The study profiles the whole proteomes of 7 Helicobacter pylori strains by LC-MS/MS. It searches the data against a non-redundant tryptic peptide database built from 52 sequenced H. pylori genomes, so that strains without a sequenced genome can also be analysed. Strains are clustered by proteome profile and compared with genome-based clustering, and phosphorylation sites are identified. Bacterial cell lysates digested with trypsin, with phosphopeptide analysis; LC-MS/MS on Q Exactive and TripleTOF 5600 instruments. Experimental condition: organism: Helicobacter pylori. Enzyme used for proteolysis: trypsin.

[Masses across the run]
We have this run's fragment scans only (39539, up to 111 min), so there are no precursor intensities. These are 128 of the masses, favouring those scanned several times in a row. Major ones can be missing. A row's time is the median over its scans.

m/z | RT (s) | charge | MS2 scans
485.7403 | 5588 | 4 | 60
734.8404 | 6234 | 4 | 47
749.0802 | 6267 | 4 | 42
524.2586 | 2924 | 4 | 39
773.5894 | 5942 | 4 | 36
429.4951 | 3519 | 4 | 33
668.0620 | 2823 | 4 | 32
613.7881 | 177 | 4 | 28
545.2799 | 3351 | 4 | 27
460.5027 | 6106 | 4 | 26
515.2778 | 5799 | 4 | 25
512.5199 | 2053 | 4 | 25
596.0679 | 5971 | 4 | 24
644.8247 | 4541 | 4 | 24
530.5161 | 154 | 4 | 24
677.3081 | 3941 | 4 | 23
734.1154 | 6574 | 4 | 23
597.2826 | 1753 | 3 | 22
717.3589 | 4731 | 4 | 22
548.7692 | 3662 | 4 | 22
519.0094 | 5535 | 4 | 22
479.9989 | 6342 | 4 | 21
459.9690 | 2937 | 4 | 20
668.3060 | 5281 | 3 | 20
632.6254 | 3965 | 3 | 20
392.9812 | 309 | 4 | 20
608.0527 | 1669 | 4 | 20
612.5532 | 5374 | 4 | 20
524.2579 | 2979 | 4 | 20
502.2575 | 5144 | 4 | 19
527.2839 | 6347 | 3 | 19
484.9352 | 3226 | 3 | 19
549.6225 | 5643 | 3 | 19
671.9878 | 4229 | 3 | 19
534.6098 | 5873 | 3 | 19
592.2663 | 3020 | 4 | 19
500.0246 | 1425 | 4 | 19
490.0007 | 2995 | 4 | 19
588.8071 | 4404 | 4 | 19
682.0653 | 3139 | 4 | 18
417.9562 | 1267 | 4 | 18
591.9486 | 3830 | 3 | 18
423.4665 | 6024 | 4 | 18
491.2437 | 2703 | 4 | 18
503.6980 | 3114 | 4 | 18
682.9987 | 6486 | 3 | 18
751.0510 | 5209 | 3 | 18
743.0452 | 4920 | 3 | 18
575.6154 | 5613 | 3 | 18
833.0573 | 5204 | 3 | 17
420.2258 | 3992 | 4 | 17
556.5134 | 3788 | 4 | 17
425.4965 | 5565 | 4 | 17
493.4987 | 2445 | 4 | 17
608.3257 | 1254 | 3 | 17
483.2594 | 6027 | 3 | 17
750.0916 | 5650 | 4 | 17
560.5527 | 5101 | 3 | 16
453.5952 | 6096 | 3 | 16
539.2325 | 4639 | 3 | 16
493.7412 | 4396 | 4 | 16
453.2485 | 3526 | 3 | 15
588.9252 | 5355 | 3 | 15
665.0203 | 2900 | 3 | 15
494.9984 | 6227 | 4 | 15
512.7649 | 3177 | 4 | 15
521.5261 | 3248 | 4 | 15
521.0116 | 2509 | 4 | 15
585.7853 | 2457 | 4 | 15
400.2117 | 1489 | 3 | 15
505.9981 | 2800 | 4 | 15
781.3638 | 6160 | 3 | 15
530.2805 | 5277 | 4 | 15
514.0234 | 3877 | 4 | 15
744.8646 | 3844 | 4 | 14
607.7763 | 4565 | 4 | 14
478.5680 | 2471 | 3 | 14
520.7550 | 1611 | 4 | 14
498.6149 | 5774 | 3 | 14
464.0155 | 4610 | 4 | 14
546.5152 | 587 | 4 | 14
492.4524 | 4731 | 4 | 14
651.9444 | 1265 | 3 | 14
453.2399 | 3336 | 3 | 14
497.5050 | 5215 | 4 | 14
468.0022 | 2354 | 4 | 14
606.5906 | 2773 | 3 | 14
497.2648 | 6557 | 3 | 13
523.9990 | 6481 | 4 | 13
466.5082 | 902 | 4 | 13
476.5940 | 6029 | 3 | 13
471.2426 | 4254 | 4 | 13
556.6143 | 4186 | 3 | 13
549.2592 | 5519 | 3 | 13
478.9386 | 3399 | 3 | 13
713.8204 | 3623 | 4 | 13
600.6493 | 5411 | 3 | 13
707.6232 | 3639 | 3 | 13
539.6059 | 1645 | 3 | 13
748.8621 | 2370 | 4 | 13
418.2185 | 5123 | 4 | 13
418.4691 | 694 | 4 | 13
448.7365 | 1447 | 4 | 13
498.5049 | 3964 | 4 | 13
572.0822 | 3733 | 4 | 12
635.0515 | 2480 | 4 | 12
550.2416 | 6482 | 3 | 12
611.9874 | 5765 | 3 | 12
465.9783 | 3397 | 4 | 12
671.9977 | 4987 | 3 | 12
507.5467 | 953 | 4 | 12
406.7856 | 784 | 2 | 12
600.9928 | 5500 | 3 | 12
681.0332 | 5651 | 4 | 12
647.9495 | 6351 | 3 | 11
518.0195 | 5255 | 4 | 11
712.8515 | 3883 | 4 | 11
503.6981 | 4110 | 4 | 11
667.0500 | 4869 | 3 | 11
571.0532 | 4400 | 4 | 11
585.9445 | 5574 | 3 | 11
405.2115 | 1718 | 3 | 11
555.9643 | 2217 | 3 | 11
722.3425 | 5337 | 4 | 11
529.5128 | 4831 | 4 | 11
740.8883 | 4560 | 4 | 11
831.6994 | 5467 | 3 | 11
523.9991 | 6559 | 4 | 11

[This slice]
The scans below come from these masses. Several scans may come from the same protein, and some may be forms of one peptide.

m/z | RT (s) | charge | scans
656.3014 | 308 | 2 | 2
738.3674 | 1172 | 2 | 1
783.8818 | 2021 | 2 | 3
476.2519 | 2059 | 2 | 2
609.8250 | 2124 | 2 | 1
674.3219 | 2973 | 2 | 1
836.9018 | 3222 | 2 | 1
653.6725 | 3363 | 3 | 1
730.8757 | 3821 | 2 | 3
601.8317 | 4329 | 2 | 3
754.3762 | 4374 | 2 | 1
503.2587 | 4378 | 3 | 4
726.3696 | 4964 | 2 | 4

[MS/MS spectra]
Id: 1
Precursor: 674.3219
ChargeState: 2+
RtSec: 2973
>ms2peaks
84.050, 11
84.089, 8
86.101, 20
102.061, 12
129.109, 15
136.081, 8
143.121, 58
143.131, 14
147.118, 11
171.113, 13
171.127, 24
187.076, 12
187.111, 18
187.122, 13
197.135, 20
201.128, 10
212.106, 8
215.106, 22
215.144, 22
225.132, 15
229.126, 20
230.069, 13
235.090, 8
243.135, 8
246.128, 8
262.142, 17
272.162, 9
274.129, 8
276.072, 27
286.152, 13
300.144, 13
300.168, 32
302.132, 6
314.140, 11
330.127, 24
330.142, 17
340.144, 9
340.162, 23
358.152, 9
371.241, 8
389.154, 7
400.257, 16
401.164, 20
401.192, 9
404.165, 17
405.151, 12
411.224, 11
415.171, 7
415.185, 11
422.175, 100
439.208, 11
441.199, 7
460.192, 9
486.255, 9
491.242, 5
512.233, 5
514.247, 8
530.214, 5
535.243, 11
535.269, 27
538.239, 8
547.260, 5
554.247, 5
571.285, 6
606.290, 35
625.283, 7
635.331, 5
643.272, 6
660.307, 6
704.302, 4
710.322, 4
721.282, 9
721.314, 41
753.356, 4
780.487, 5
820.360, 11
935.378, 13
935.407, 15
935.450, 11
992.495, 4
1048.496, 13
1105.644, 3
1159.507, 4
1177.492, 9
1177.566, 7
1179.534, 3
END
Fragment assignments: 147.118 [y1+] | 262.142 [y2+] | 422.175 [y3+] | 535.243 [y4+] | 606.290 [y5+] | 721.314 [y6+] | 820.360 [y7+] | 935.407 [y8+] | 1048.496 [y9+] | 1177.566 [y10+] | 171.113 [b2+] | 300.144 [b3+] | 404.165 [y3-H2O+] | 405.151 [y3-NH3+] | 704.302 [y6-NH3+] | 1159.507 [y10-H2O+] | 143.121 [a2+] | 272.162 [a3+] | 330.127 [internal DVD] | 389.154 [internal IC(+57.02)D] | 401.164 [internal DVDA] | 460.192 [internal DAIC(+57.02)]
Peptide candidates: {"AVELDVDAIC(+57.02)DK": "99%"}

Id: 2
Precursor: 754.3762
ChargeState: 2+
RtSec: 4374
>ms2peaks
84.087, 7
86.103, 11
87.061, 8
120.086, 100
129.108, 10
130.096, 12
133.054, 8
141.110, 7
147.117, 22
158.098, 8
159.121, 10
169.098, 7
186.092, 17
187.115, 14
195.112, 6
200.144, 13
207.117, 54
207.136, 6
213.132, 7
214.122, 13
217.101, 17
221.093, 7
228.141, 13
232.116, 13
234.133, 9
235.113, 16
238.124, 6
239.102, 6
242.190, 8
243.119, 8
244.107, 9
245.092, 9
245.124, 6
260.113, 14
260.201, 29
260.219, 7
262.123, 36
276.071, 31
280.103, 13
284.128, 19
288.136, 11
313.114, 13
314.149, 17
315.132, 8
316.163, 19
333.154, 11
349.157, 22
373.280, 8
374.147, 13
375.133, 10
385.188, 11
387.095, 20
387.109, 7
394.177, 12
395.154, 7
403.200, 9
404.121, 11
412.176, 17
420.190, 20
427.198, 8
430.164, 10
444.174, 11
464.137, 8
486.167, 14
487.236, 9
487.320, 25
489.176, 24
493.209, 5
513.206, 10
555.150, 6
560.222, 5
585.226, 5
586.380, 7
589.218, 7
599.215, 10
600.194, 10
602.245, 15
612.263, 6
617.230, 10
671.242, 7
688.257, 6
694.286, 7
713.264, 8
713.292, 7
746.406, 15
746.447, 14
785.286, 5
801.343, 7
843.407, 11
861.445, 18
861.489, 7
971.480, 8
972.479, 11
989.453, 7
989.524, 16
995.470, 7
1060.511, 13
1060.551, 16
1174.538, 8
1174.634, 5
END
Fragment assignments: 147.117 [y1+] | 260.201 [y2+] | 373.280 [y3+] | 487.320 [y4+] | 586.380 [y5+] | 746.406 [y6+] | 861.445 [y7+] | 989.524 [y8+] | 1060.551 [y9+] | 1174.634 [y10+] | 242.190 [y2-H2O+] | 843.407 [y7-H2O+] | 971.480 [y8-H2O+] | 972.479 [y8-NH3+] | 169.098 [b2-H2O+] | 316.163 [b3-H2O+]
Peptide candidates: {"VSFNAQDC(+57.02)VNILK": "99%"}

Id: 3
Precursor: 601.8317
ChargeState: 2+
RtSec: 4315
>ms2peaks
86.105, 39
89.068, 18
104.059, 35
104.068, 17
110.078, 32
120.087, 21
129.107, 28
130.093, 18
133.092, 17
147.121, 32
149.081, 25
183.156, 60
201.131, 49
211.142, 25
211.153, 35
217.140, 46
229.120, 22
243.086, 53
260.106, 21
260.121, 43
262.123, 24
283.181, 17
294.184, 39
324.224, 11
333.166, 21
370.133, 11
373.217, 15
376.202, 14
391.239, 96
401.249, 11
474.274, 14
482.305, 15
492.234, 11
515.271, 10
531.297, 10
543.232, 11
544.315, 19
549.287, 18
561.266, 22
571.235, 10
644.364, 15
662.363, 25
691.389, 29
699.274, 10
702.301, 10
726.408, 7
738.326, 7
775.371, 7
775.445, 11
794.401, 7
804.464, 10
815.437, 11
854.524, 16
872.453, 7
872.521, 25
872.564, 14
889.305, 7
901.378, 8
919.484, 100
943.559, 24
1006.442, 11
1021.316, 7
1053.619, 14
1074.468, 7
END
Fragment assignments: 294.184 [y2+] | 391.239 [y3+] | 549.287 [y5+] | 662.363 [y6+] | 775.445 [y7+] | 872.521 [y8+] | 943.559 [y9+] | 260.106 [b2+] | 373.217 [y3-H2O+] | 474.274 [y4-H2O+] | 531.297 [y5-H2O+] | 644.364 [y6-H2O+] | 854.524 [y8-H2O+] | 1053.619 [y10-H2O+] | 243.086 [b2-NH3+] | 794.401 [b8-H2O+] | 324.224 [internal PII]
Peptide candidates: {"MQAPIIGTPFK": "99%"}

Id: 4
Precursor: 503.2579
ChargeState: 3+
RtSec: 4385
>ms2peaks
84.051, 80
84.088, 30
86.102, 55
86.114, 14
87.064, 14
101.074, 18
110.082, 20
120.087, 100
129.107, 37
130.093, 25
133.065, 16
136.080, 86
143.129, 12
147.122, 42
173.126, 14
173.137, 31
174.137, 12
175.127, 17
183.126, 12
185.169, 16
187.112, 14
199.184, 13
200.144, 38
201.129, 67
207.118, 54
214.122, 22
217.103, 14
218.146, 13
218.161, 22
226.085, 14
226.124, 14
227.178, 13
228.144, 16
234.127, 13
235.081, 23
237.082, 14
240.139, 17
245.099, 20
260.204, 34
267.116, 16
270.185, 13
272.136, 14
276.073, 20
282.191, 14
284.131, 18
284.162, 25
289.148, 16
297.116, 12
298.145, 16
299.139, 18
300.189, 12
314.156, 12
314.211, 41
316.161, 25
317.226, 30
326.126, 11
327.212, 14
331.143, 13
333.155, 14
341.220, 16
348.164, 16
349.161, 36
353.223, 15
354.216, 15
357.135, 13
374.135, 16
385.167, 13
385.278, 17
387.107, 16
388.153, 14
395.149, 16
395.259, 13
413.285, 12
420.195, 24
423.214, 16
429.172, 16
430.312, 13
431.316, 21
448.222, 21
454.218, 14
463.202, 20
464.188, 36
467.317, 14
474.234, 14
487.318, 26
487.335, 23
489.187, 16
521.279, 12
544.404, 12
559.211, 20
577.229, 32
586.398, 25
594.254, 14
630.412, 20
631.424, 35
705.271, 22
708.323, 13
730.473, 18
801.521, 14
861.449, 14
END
The same neutral mass as scan 2, in a different charge state and at about the same time. Shared peaks include that scan's y2+, y4+ and y7+.
Fragment assignments: 260.204 [y2+] | 487.318 [y4+] | 586.398 [y5+] | 861.449 [y7+] | 187.112 [b2+] | 448.222 [b4+] | 316.161 [b3-H2O+] | 101.074 [imm(Q)]
Peptide candidates: {"VSFNAQDC(+57.02)VNILK": "90%"}
Probable second peptide in the scan: M(+15.99)SLDNQAVSILVAK, 3+, precursor 502.27. Ions: 235.081 [b2+] | 317.226 [y3+] | 348.164 [b3+] | 430.312 [y4+] | 577.229 [b5+]

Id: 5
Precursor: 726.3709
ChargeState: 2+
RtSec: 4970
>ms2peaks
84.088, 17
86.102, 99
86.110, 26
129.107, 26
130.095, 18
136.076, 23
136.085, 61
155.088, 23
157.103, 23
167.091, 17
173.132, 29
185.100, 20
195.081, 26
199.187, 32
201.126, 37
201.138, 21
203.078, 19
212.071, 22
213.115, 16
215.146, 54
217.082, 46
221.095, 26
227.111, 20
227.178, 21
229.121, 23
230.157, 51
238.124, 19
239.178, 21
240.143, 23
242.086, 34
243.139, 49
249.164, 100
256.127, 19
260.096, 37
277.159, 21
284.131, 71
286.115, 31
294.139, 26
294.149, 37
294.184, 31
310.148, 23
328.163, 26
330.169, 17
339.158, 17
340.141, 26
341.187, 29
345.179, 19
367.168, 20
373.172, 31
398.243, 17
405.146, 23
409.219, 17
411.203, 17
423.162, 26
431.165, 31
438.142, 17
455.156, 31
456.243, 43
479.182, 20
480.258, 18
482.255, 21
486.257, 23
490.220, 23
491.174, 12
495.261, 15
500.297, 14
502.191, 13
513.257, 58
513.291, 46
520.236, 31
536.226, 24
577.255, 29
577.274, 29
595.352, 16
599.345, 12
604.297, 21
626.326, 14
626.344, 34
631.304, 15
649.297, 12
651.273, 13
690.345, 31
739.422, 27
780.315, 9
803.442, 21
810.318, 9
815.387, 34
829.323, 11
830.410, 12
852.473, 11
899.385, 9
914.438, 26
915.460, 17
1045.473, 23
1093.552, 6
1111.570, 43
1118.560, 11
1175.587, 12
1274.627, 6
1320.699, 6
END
Fragment assignments: 294.149 [y2+] | 520.236 [y4+] | 577.274 [y5+] | 690.345 [y6+] | 803.442 [y7+] | 1118.560 [y10+] | 1175.587 [y11+] | 277.159 [b2+] | 536.226 [b5+] | 649.297 [b6+] | 456.243 [y4-CH4SO+] | 513.257 [y5-CH4SO+] | 626.344 [y6-CH4SO+] | 739.422 [y7-CH4SO+] | 1320.699 [y12-H2O+] | 631.304 [b6-H2O+] | 249.164 [a2+] | 136.076 [imm(Y)]
Peptide candidates: {"LYGSDLILGPEM(+15.99)K": "90%"}

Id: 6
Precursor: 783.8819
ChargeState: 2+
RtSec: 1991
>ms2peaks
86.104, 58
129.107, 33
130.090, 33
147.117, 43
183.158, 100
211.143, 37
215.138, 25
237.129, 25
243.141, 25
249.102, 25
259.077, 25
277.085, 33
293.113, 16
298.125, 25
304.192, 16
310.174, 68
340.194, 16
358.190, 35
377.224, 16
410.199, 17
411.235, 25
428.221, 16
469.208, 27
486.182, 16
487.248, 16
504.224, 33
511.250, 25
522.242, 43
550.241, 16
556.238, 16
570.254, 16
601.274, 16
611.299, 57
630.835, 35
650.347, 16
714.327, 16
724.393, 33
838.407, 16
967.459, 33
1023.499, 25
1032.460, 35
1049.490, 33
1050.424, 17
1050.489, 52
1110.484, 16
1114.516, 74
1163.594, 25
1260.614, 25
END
Fragment assignments: nothing assigned
Peptide candidates: no confident match

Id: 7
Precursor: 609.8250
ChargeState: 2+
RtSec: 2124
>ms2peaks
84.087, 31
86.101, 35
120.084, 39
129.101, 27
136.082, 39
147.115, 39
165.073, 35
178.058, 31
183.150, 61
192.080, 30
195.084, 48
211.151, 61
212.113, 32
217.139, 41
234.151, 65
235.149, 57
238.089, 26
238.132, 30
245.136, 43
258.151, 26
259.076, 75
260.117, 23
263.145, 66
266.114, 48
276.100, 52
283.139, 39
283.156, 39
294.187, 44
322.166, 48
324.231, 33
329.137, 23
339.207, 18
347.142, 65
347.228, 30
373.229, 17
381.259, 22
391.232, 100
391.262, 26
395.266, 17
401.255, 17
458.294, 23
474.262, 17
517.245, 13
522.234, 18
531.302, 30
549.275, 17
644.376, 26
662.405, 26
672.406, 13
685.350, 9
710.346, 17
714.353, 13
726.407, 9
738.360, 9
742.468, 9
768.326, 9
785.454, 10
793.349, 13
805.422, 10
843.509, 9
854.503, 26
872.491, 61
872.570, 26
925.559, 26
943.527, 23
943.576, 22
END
Compared with scan 3, the neutral mass is about 15.99 Da heavier. The peaks in common include scan 3's y2+, y3+ and y9+. Shifted by that mass: that scan's b2+ to 276.100.
Fragment assignments: 147.115 [y1+] | 294.187 [y2+] | 391.232 [y3+] | 662.405 [y6+] | 872.491 [y8+] | 943.576 [y9+] | 276.100 [b2+] | 347.142 [b3+] | 129.101 [y1-H2O+] | 373.229 [y3-H2O+] | 474.262 [y4-H2O+] | 531.302 [y5-H2O+] | 644.376 [y6-H2O+] | 854.503 [y8-H2O+] | 925.559 [y9-H2O+] | 259.076 [b2-NH3+] | 283.139 [b3-CH4SO+] | 329.137 [b3-H2O+] | 710.346 [b7-NH3+] | 324.231 [internal PII] | 381.259 [internal PIIG] | 395.266 [internal APII] | 120.084 [imm(F)]
Peptide candidates: {"M(+15.99)QAPIIGTPFK": "99%"}

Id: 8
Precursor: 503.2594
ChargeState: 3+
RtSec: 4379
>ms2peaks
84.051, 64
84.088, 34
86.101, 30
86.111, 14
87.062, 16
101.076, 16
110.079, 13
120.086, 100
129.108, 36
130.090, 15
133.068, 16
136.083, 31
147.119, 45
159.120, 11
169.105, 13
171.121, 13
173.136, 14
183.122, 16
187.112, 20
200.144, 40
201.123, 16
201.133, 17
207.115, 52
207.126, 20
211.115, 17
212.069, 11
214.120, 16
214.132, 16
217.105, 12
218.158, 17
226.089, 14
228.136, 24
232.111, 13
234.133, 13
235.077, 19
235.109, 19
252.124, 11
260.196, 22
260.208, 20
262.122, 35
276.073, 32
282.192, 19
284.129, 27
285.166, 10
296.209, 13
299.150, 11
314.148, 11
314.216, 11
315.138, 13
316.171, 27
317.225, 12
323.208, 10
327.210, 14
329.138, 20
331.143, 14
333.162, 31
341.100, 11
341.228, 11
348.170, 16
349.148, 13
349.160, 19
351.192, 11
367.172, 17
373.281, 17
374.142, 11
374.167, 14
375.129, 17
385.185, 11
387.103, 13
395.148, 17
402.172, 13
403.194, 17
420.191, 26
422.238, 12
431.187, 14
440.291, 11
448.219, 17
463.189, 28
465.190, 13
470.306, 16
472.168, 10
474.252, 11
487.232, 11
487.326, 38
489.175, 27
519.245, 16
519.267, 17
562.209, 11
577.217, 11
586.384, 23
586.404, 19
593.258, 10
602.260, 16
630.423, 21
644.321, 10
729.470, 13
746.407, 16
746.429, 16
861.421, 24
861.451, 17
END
The same precursor as scan 4 and at about the same time. Shared peaks include that scan's b2+, b4+, y4+, y5+ and y7+.
Fragment assignments: 147.119 [y1+] | 260.196 [y2+] | 373.281 [y3+] | 487.326 [y4+] | 586.384 [y5+] | 746.429 [y6+] | 861.451 [y7+] | 187.112 [b2+] | 448.219 [b4+] | 519.267 [b5+] | 130.090 [y1-NH3+] | 470.306 [y4-NH3+] | 422.238 [y7-H2O++] | 316.171 [b3-H2O+] | 431.187 [b4-NH3+]
Peptide candidates: {"VSFNAQDC(+57.02)VNILK": "99%"}

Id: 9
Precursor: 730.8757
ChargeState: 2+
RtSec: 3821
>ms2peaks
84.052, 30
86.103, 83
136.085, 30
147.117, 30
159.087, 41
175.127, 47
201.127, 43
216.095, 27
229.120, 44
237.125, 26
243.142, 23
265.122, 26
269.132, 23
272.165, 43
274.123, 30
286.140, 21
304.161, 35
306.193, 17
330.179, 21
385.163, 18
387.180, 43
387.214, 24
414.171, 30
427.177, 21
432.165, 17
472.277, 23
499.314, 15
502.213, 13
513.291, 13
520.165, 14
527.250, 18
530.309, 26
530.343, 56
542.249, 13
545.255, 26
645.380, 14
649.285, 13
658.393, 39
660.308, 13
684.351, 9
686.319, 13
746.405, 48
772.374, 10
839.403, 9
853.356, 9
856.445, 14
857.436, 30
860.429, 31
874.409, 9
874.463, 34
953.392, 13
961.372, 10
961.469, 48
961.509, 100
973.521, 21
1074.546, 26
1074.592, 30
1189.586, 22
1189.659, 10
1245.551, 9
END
Fragment assignments: 175.127 [y1+] | 304.161 [y2+] | 530.343 [y4+] | 645.380 [y5+] | 746.405 [y6+] | 874.463 [y7+] | 961.509 [y8+] | 1074.592 [y9+] | 1189.586 [y10+] | 272.165 [b3+] | 387.180 [b4+] | 286.140 [y2-H2O+] | 513.291 [y4-NH3+] | 856.445 [y7-H2O+] | 857.436 [y7-NH3+]
Peptide candidates: {"TGLDISQTDIIER": "99%"}

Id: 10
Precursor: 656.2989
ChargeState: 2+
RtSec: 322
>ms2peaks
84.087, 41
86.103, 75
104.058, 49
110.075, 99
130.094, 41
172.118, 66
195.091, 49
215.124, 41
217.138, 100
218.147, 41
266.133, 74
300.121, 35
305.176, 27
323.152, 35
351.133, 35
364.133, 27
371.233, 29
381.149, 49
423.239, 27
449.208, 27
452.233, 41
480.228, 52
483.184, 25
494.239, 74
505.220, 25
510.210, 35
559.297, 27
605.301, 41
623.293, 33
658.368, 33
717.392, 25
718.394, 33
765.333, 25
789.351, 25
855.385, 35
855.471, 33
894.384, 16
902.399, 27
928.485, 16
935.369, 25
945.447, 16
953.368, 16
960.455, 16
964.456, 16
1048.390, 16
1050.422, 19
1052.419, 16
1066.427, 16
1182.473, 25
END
Fragment assignments: 218.147 [y2+] | 351.133 [b5-H2O++]
Peptide candidates: {"EHEYC(+57.02)LVYAK": "60%"}

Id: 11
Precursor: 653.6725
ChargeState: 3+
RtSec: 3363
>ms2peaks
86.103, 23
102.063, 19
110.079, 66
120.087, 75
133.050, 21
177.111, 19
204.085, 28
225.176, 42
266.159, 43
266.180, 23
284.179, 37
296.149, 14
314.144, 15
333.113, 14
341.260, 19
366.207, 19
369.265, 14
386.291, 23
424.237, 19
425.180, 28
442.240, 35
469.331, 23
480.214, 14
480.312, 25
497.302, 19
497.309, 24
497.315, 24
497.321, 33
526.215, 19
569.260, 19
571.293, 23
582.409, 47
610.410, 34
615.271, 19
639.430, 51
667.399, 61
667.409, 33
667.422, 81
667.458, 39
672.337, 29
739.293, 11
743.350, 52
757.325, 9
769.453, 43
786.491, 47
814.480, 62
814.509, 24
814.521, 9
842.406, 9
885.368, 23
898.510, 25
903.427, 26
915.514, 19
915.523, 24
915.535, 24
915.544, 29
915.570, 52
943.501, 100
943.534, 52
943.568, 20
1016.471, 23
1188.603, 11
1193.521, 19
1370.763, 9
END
Fragment assignments: 284.179 [y2+] | 442.240 [y4+] | 571.293 [y5+] | 672.337 [y6+] | 743.350 [y7+] | 903.427 [y8+] | 1016.471 [y9+] | 369.265 [b3+] | 497.321 [b4+] | 610.410 [b5+] | 667.422 [b6+] | 814.480 [b7+] | 943.534 [b8+] | 266.159 [y2-H2O+] | 424.237 [y4-H2O+] | 885.368 [y8-H2O+] | 480.312 [b4-NH3+] | 1370.763 [b12-H2O+] | 341.260 [a3+] | 469.331 [a4+] | 582.409 [a5+] | 639.430 [a6+] | 786.491 [a7+] | 915.544 [a8+] | 425.180 [internal EGTH]
Peptide candidates: {"RLVQLGFELC(+57.02)ATEGTHK": "99%"}

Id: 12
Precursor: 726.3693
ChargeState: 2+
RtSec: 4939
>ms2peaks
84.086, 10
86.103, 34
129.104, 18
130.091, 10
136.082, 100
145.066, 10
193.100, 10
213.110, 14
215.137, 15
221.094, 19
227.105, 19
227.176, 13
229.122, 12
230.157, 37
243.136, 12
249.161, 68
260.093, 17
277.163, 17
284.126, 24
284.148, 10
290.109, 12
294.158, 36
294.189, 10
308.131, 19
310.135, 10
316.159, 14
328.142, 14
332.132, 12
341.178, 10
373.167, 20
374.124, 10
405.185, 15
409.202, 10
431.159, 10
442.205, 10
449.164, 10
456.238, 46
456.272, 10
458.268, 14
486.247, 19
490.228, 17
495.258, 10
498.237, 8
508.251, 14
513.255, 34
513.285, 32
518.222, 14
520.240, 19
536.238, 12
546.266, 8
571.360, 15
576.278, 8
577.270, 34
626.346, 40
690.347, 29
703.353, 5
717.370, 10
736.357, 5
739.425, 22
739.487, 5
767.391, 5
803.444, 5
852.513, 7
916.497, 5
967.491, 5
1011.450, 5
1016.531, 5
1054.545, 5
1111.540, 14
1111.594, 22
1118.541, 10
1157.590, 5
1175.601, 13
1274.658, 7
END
Same precursor as scan 5. The peaks in common include that scan's b5+, y2+, y4+, y5+, y6+, y7+, y10+ and y11+.
Fragment assignments: 294.158 [y2+] | 520.240 [y4+] | 577.270 [y5+] | 690.347 [y6+] | 803.444 [y7+] | 916.497 [y8+] | 1118.541 [y10+] | 1175.601 [y11+] | 277.163 [b2+] | 536.238 [b5+] | 129.104 [y1-H2O+] | 130.091 [y1-NH3+] | 405.185 [y3-H2O+] | 626.346 [y6-CH4SO+] | 852.513 [y8-CH4SO+] | 1111.594 [y11-CH4SO+] | 1157.590 [y11-H2O+] | 1274.658 [y12-CH4SO+] | 316.159 [b3-H2O+] | 518.222 [b5-H2O+] | 249.161 [a2+] | 717.370 [prec-H2O++] | 260.093 [internal GSD] | 284.126 [internal GPE] | 308.131 [internal YGS] | 431.159 [internal GPEM(+15.99)]
Peptide candidates: {"LYGSDLILGPEM(+15.99)K": "99%"}

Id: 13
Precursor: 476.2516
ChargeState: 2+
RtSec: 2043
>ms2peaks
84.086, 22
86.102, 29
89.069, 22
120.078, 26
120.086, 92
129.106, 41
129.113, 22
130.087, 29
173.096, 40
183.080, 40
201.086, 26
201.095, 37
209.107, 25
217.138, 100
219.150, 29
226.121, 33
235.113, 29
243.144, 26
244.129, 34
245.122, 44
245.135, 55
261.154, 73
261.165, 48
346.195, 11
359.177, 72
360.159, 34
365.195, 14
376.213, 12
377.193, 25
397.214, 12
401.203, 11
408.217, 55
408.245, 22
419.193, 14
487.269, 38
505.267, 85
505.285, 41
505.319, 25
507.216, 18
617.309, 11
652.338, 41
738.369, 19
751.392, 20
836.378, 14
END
Fragment assignments: 261.154 [y2+] | 408.217 [y3+] | 505.285 [y4+] | 652.338 [y5+] | 751.392 [y6+] | 376.213 [y6++] | 201.086 [b2+] | 130.087 [y1-NH3+] | 243.144 [y2-H2O+] | 244.129 [y2-NH3+] | 487.269 [y4-H2O+] | 183.080 [b2-H2O+] | 173.096 [a2+] | 120.078 [imm(F)]
Peptide candidates: {"EAVFPFNK": "99%"}

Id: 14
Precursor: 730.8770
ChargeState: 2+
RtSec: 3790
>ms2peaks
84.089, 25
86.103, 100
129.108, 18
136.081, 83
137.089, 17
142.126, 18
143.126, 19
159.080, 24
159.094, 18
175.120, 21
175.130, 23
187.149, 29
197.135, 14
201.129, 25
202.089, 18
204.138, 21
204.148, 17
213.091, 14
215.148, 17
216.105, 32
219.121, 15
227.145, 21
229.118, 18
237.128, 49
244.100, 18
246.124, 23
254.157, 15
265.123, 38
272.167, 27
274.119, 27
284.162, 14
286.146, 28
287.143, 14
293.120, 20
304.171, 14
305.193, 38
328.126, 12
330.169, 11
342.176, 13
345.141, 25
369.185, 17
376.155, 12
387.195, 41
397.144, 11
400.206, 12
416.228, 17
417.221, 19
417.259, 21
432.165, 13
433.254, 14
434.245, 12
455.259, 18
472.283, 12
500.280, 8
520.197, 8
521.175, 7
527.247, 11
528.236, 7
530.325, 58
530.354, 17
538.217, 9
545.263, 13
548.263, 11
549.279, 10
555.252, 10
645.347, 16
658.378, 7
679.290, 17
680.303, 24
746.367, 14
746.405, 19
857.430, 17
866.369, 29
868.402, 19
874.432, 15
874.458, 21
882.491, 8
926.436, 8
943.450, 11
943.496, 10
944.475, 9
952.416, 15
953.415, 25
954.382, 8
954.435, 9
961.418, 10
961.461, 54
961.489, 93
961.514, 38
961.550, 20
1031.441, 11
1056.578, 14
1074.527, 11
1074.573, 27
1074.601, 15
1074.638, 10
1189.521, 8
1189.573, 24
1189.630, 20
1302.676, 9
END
The same precursor as scan 9. The peaks in common include scan 9's b3+, y6+, y7+, y8+ and y9+.
Fragment assignments: 175.120 [y1+] | 304.171 [y2+] | 417.259 [y3+] | 530.325 [y4+] | 645.347 [y5+] | 746.405 [y6+] | 874.458 [y7+] | 961.489 [y8+] | 1074.573 [y9+] | 1189.630 [y10+] | 1302.676 [y11+] | 159.080 [b2+] | 272.167 [b3+] | 387.195 [b4+] | 500.280 [b5+] | 286.146 [y2-H2O+] | 287.143 [y2-NH3+] | 400.206 [y3-NH3+] | 857.430 [y7-NH3+] | 943.496 [y8-H2O+] | 944.475 [y8-NH3+] | 1056.578 [y9-H2O+] | 254.157 [b3-H2O+] | 369.185 [b4-H2O+] | 472.283 [a5+] | 330.169 [internal TDI] | 345.141 [internal QTD]
Peptide candidates: {"TGLDISQTDIIER": "99%"}

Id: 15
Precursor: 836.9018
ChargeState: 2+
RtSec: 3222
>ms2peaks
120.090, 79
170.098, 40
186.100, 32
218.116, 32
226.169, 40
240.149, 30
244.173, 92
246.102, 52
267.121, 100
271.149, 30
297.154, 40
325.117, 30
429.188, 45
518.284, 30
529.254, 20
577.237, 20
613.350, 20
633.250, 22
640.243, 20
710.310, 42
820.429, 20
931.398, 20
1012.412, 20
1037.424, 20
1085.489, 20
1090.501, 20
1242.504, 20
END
Fragment assignments: nothing assigned
Peptide candidates: not identified

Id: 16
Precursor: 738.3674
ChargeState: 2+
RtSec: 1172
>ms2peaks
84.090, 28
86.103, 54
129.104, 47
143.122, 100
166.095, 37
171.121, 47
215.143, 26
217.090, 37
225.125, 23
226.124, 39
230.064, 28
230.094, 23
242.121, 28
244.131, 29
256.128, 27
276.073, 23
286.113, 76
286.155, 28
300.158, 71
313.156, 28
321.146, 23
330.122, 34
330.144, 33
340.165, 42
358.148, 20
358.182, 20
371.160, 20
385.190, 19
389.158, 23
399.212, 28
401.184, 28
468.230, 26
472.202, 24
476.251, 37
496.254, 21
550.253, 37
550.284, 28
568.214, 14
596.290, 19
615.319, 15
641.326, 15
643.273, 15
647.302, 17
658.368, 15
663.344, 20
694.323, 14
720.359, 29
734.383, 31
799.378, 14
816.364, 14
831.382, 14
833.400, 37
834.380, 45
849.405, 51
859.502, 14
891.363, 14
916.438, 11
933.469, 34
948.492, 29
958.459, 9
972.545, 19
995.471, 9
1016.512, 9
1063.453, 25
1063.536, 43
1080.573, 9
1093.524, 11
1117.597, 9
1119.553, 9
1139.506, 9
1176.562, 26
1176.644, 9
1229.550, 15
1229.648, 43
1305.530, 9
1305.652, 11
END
Compared with scan 1, the neutral mass is about 128.09 Da heavier. Shifted by that mass: scan 1's y3+ to 550.253 (y4+ here), y4+ to 663.344 (y5+ here), y5+ to 734.383 (y6+ here), y6+ to 849.405 (y7+ here), y9+ to 1176.562 (y10+ here).
Fragment assignments: 550.253 [y4+] | 663.344 [y5+] | 734.383 [y6+] | 849.405 [y7+] | 948.492 [y8+] | 1063.536 [y9+] | 1176.562 [y10+] | 1305.652 [y11+] | 300.158 [b3+] | 129.104 [y1-H2O+] | 831.382 [y7-H2O+] | 694.323 [y12-NH3++] | 143.122 [a2+] | 330.122 [internal DVD]
Peptide candidates: {"AVELDVDAIC(+57.02)DKK": "99%"}

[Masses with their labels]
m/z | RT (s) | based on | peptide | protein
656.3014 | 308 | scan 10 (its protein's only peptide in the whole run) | EHEYC(+57.02)LVYAK (uncertain) | site-specific DNA-methyltransferase (adenine-specific) (A0AB73QP20), if the peptide is right (rests on one peptide)
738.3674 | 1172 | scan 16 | AVELDVDAIC(+57.02)DKK | carB
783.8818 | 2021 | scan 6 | no label | -
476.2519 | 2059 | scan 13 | EAVFPFNK | carB
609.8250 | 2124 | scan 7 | M(+15.99)QAPIIGTPFK | carB
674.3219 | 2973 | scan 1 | AVELDVDAIC(+57.02)DK | carB
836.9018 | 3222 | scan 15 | no label | -
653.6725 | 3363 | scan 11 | RLVQLGFELC(+57.02)ATEGTHK | carB
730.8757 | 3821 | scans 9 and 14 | TGLDISQTDIIER | atpF
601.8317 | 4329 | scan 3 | MQAPIIGTPFK | carB
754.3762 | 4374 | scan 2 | VSFNAQDC(+57.02)VNILK | atpF
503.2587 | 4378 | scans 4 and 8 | VSFNAQDC(+57.02)VNILK | atpF
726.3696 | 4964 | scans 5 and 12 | LYGSDLILGPEM(+15.99)K | carB

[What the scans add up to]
- Scans 1, 3, 5, 7, 11, 12, 13 and 16: 6 peptides of Carbamoyl phosphate synthase large chain (carB, O25577). These scans cover residues 656-666, 761-773, 907-927 and 978-994 of its 1085 residues.
- Scans 2, 4, 8, 9 and 14: 2 peptides of ATP synthase subunit b (atpF, Q9ZK77). These scans cover residues 20-32 and 156-168 of its 171 residues.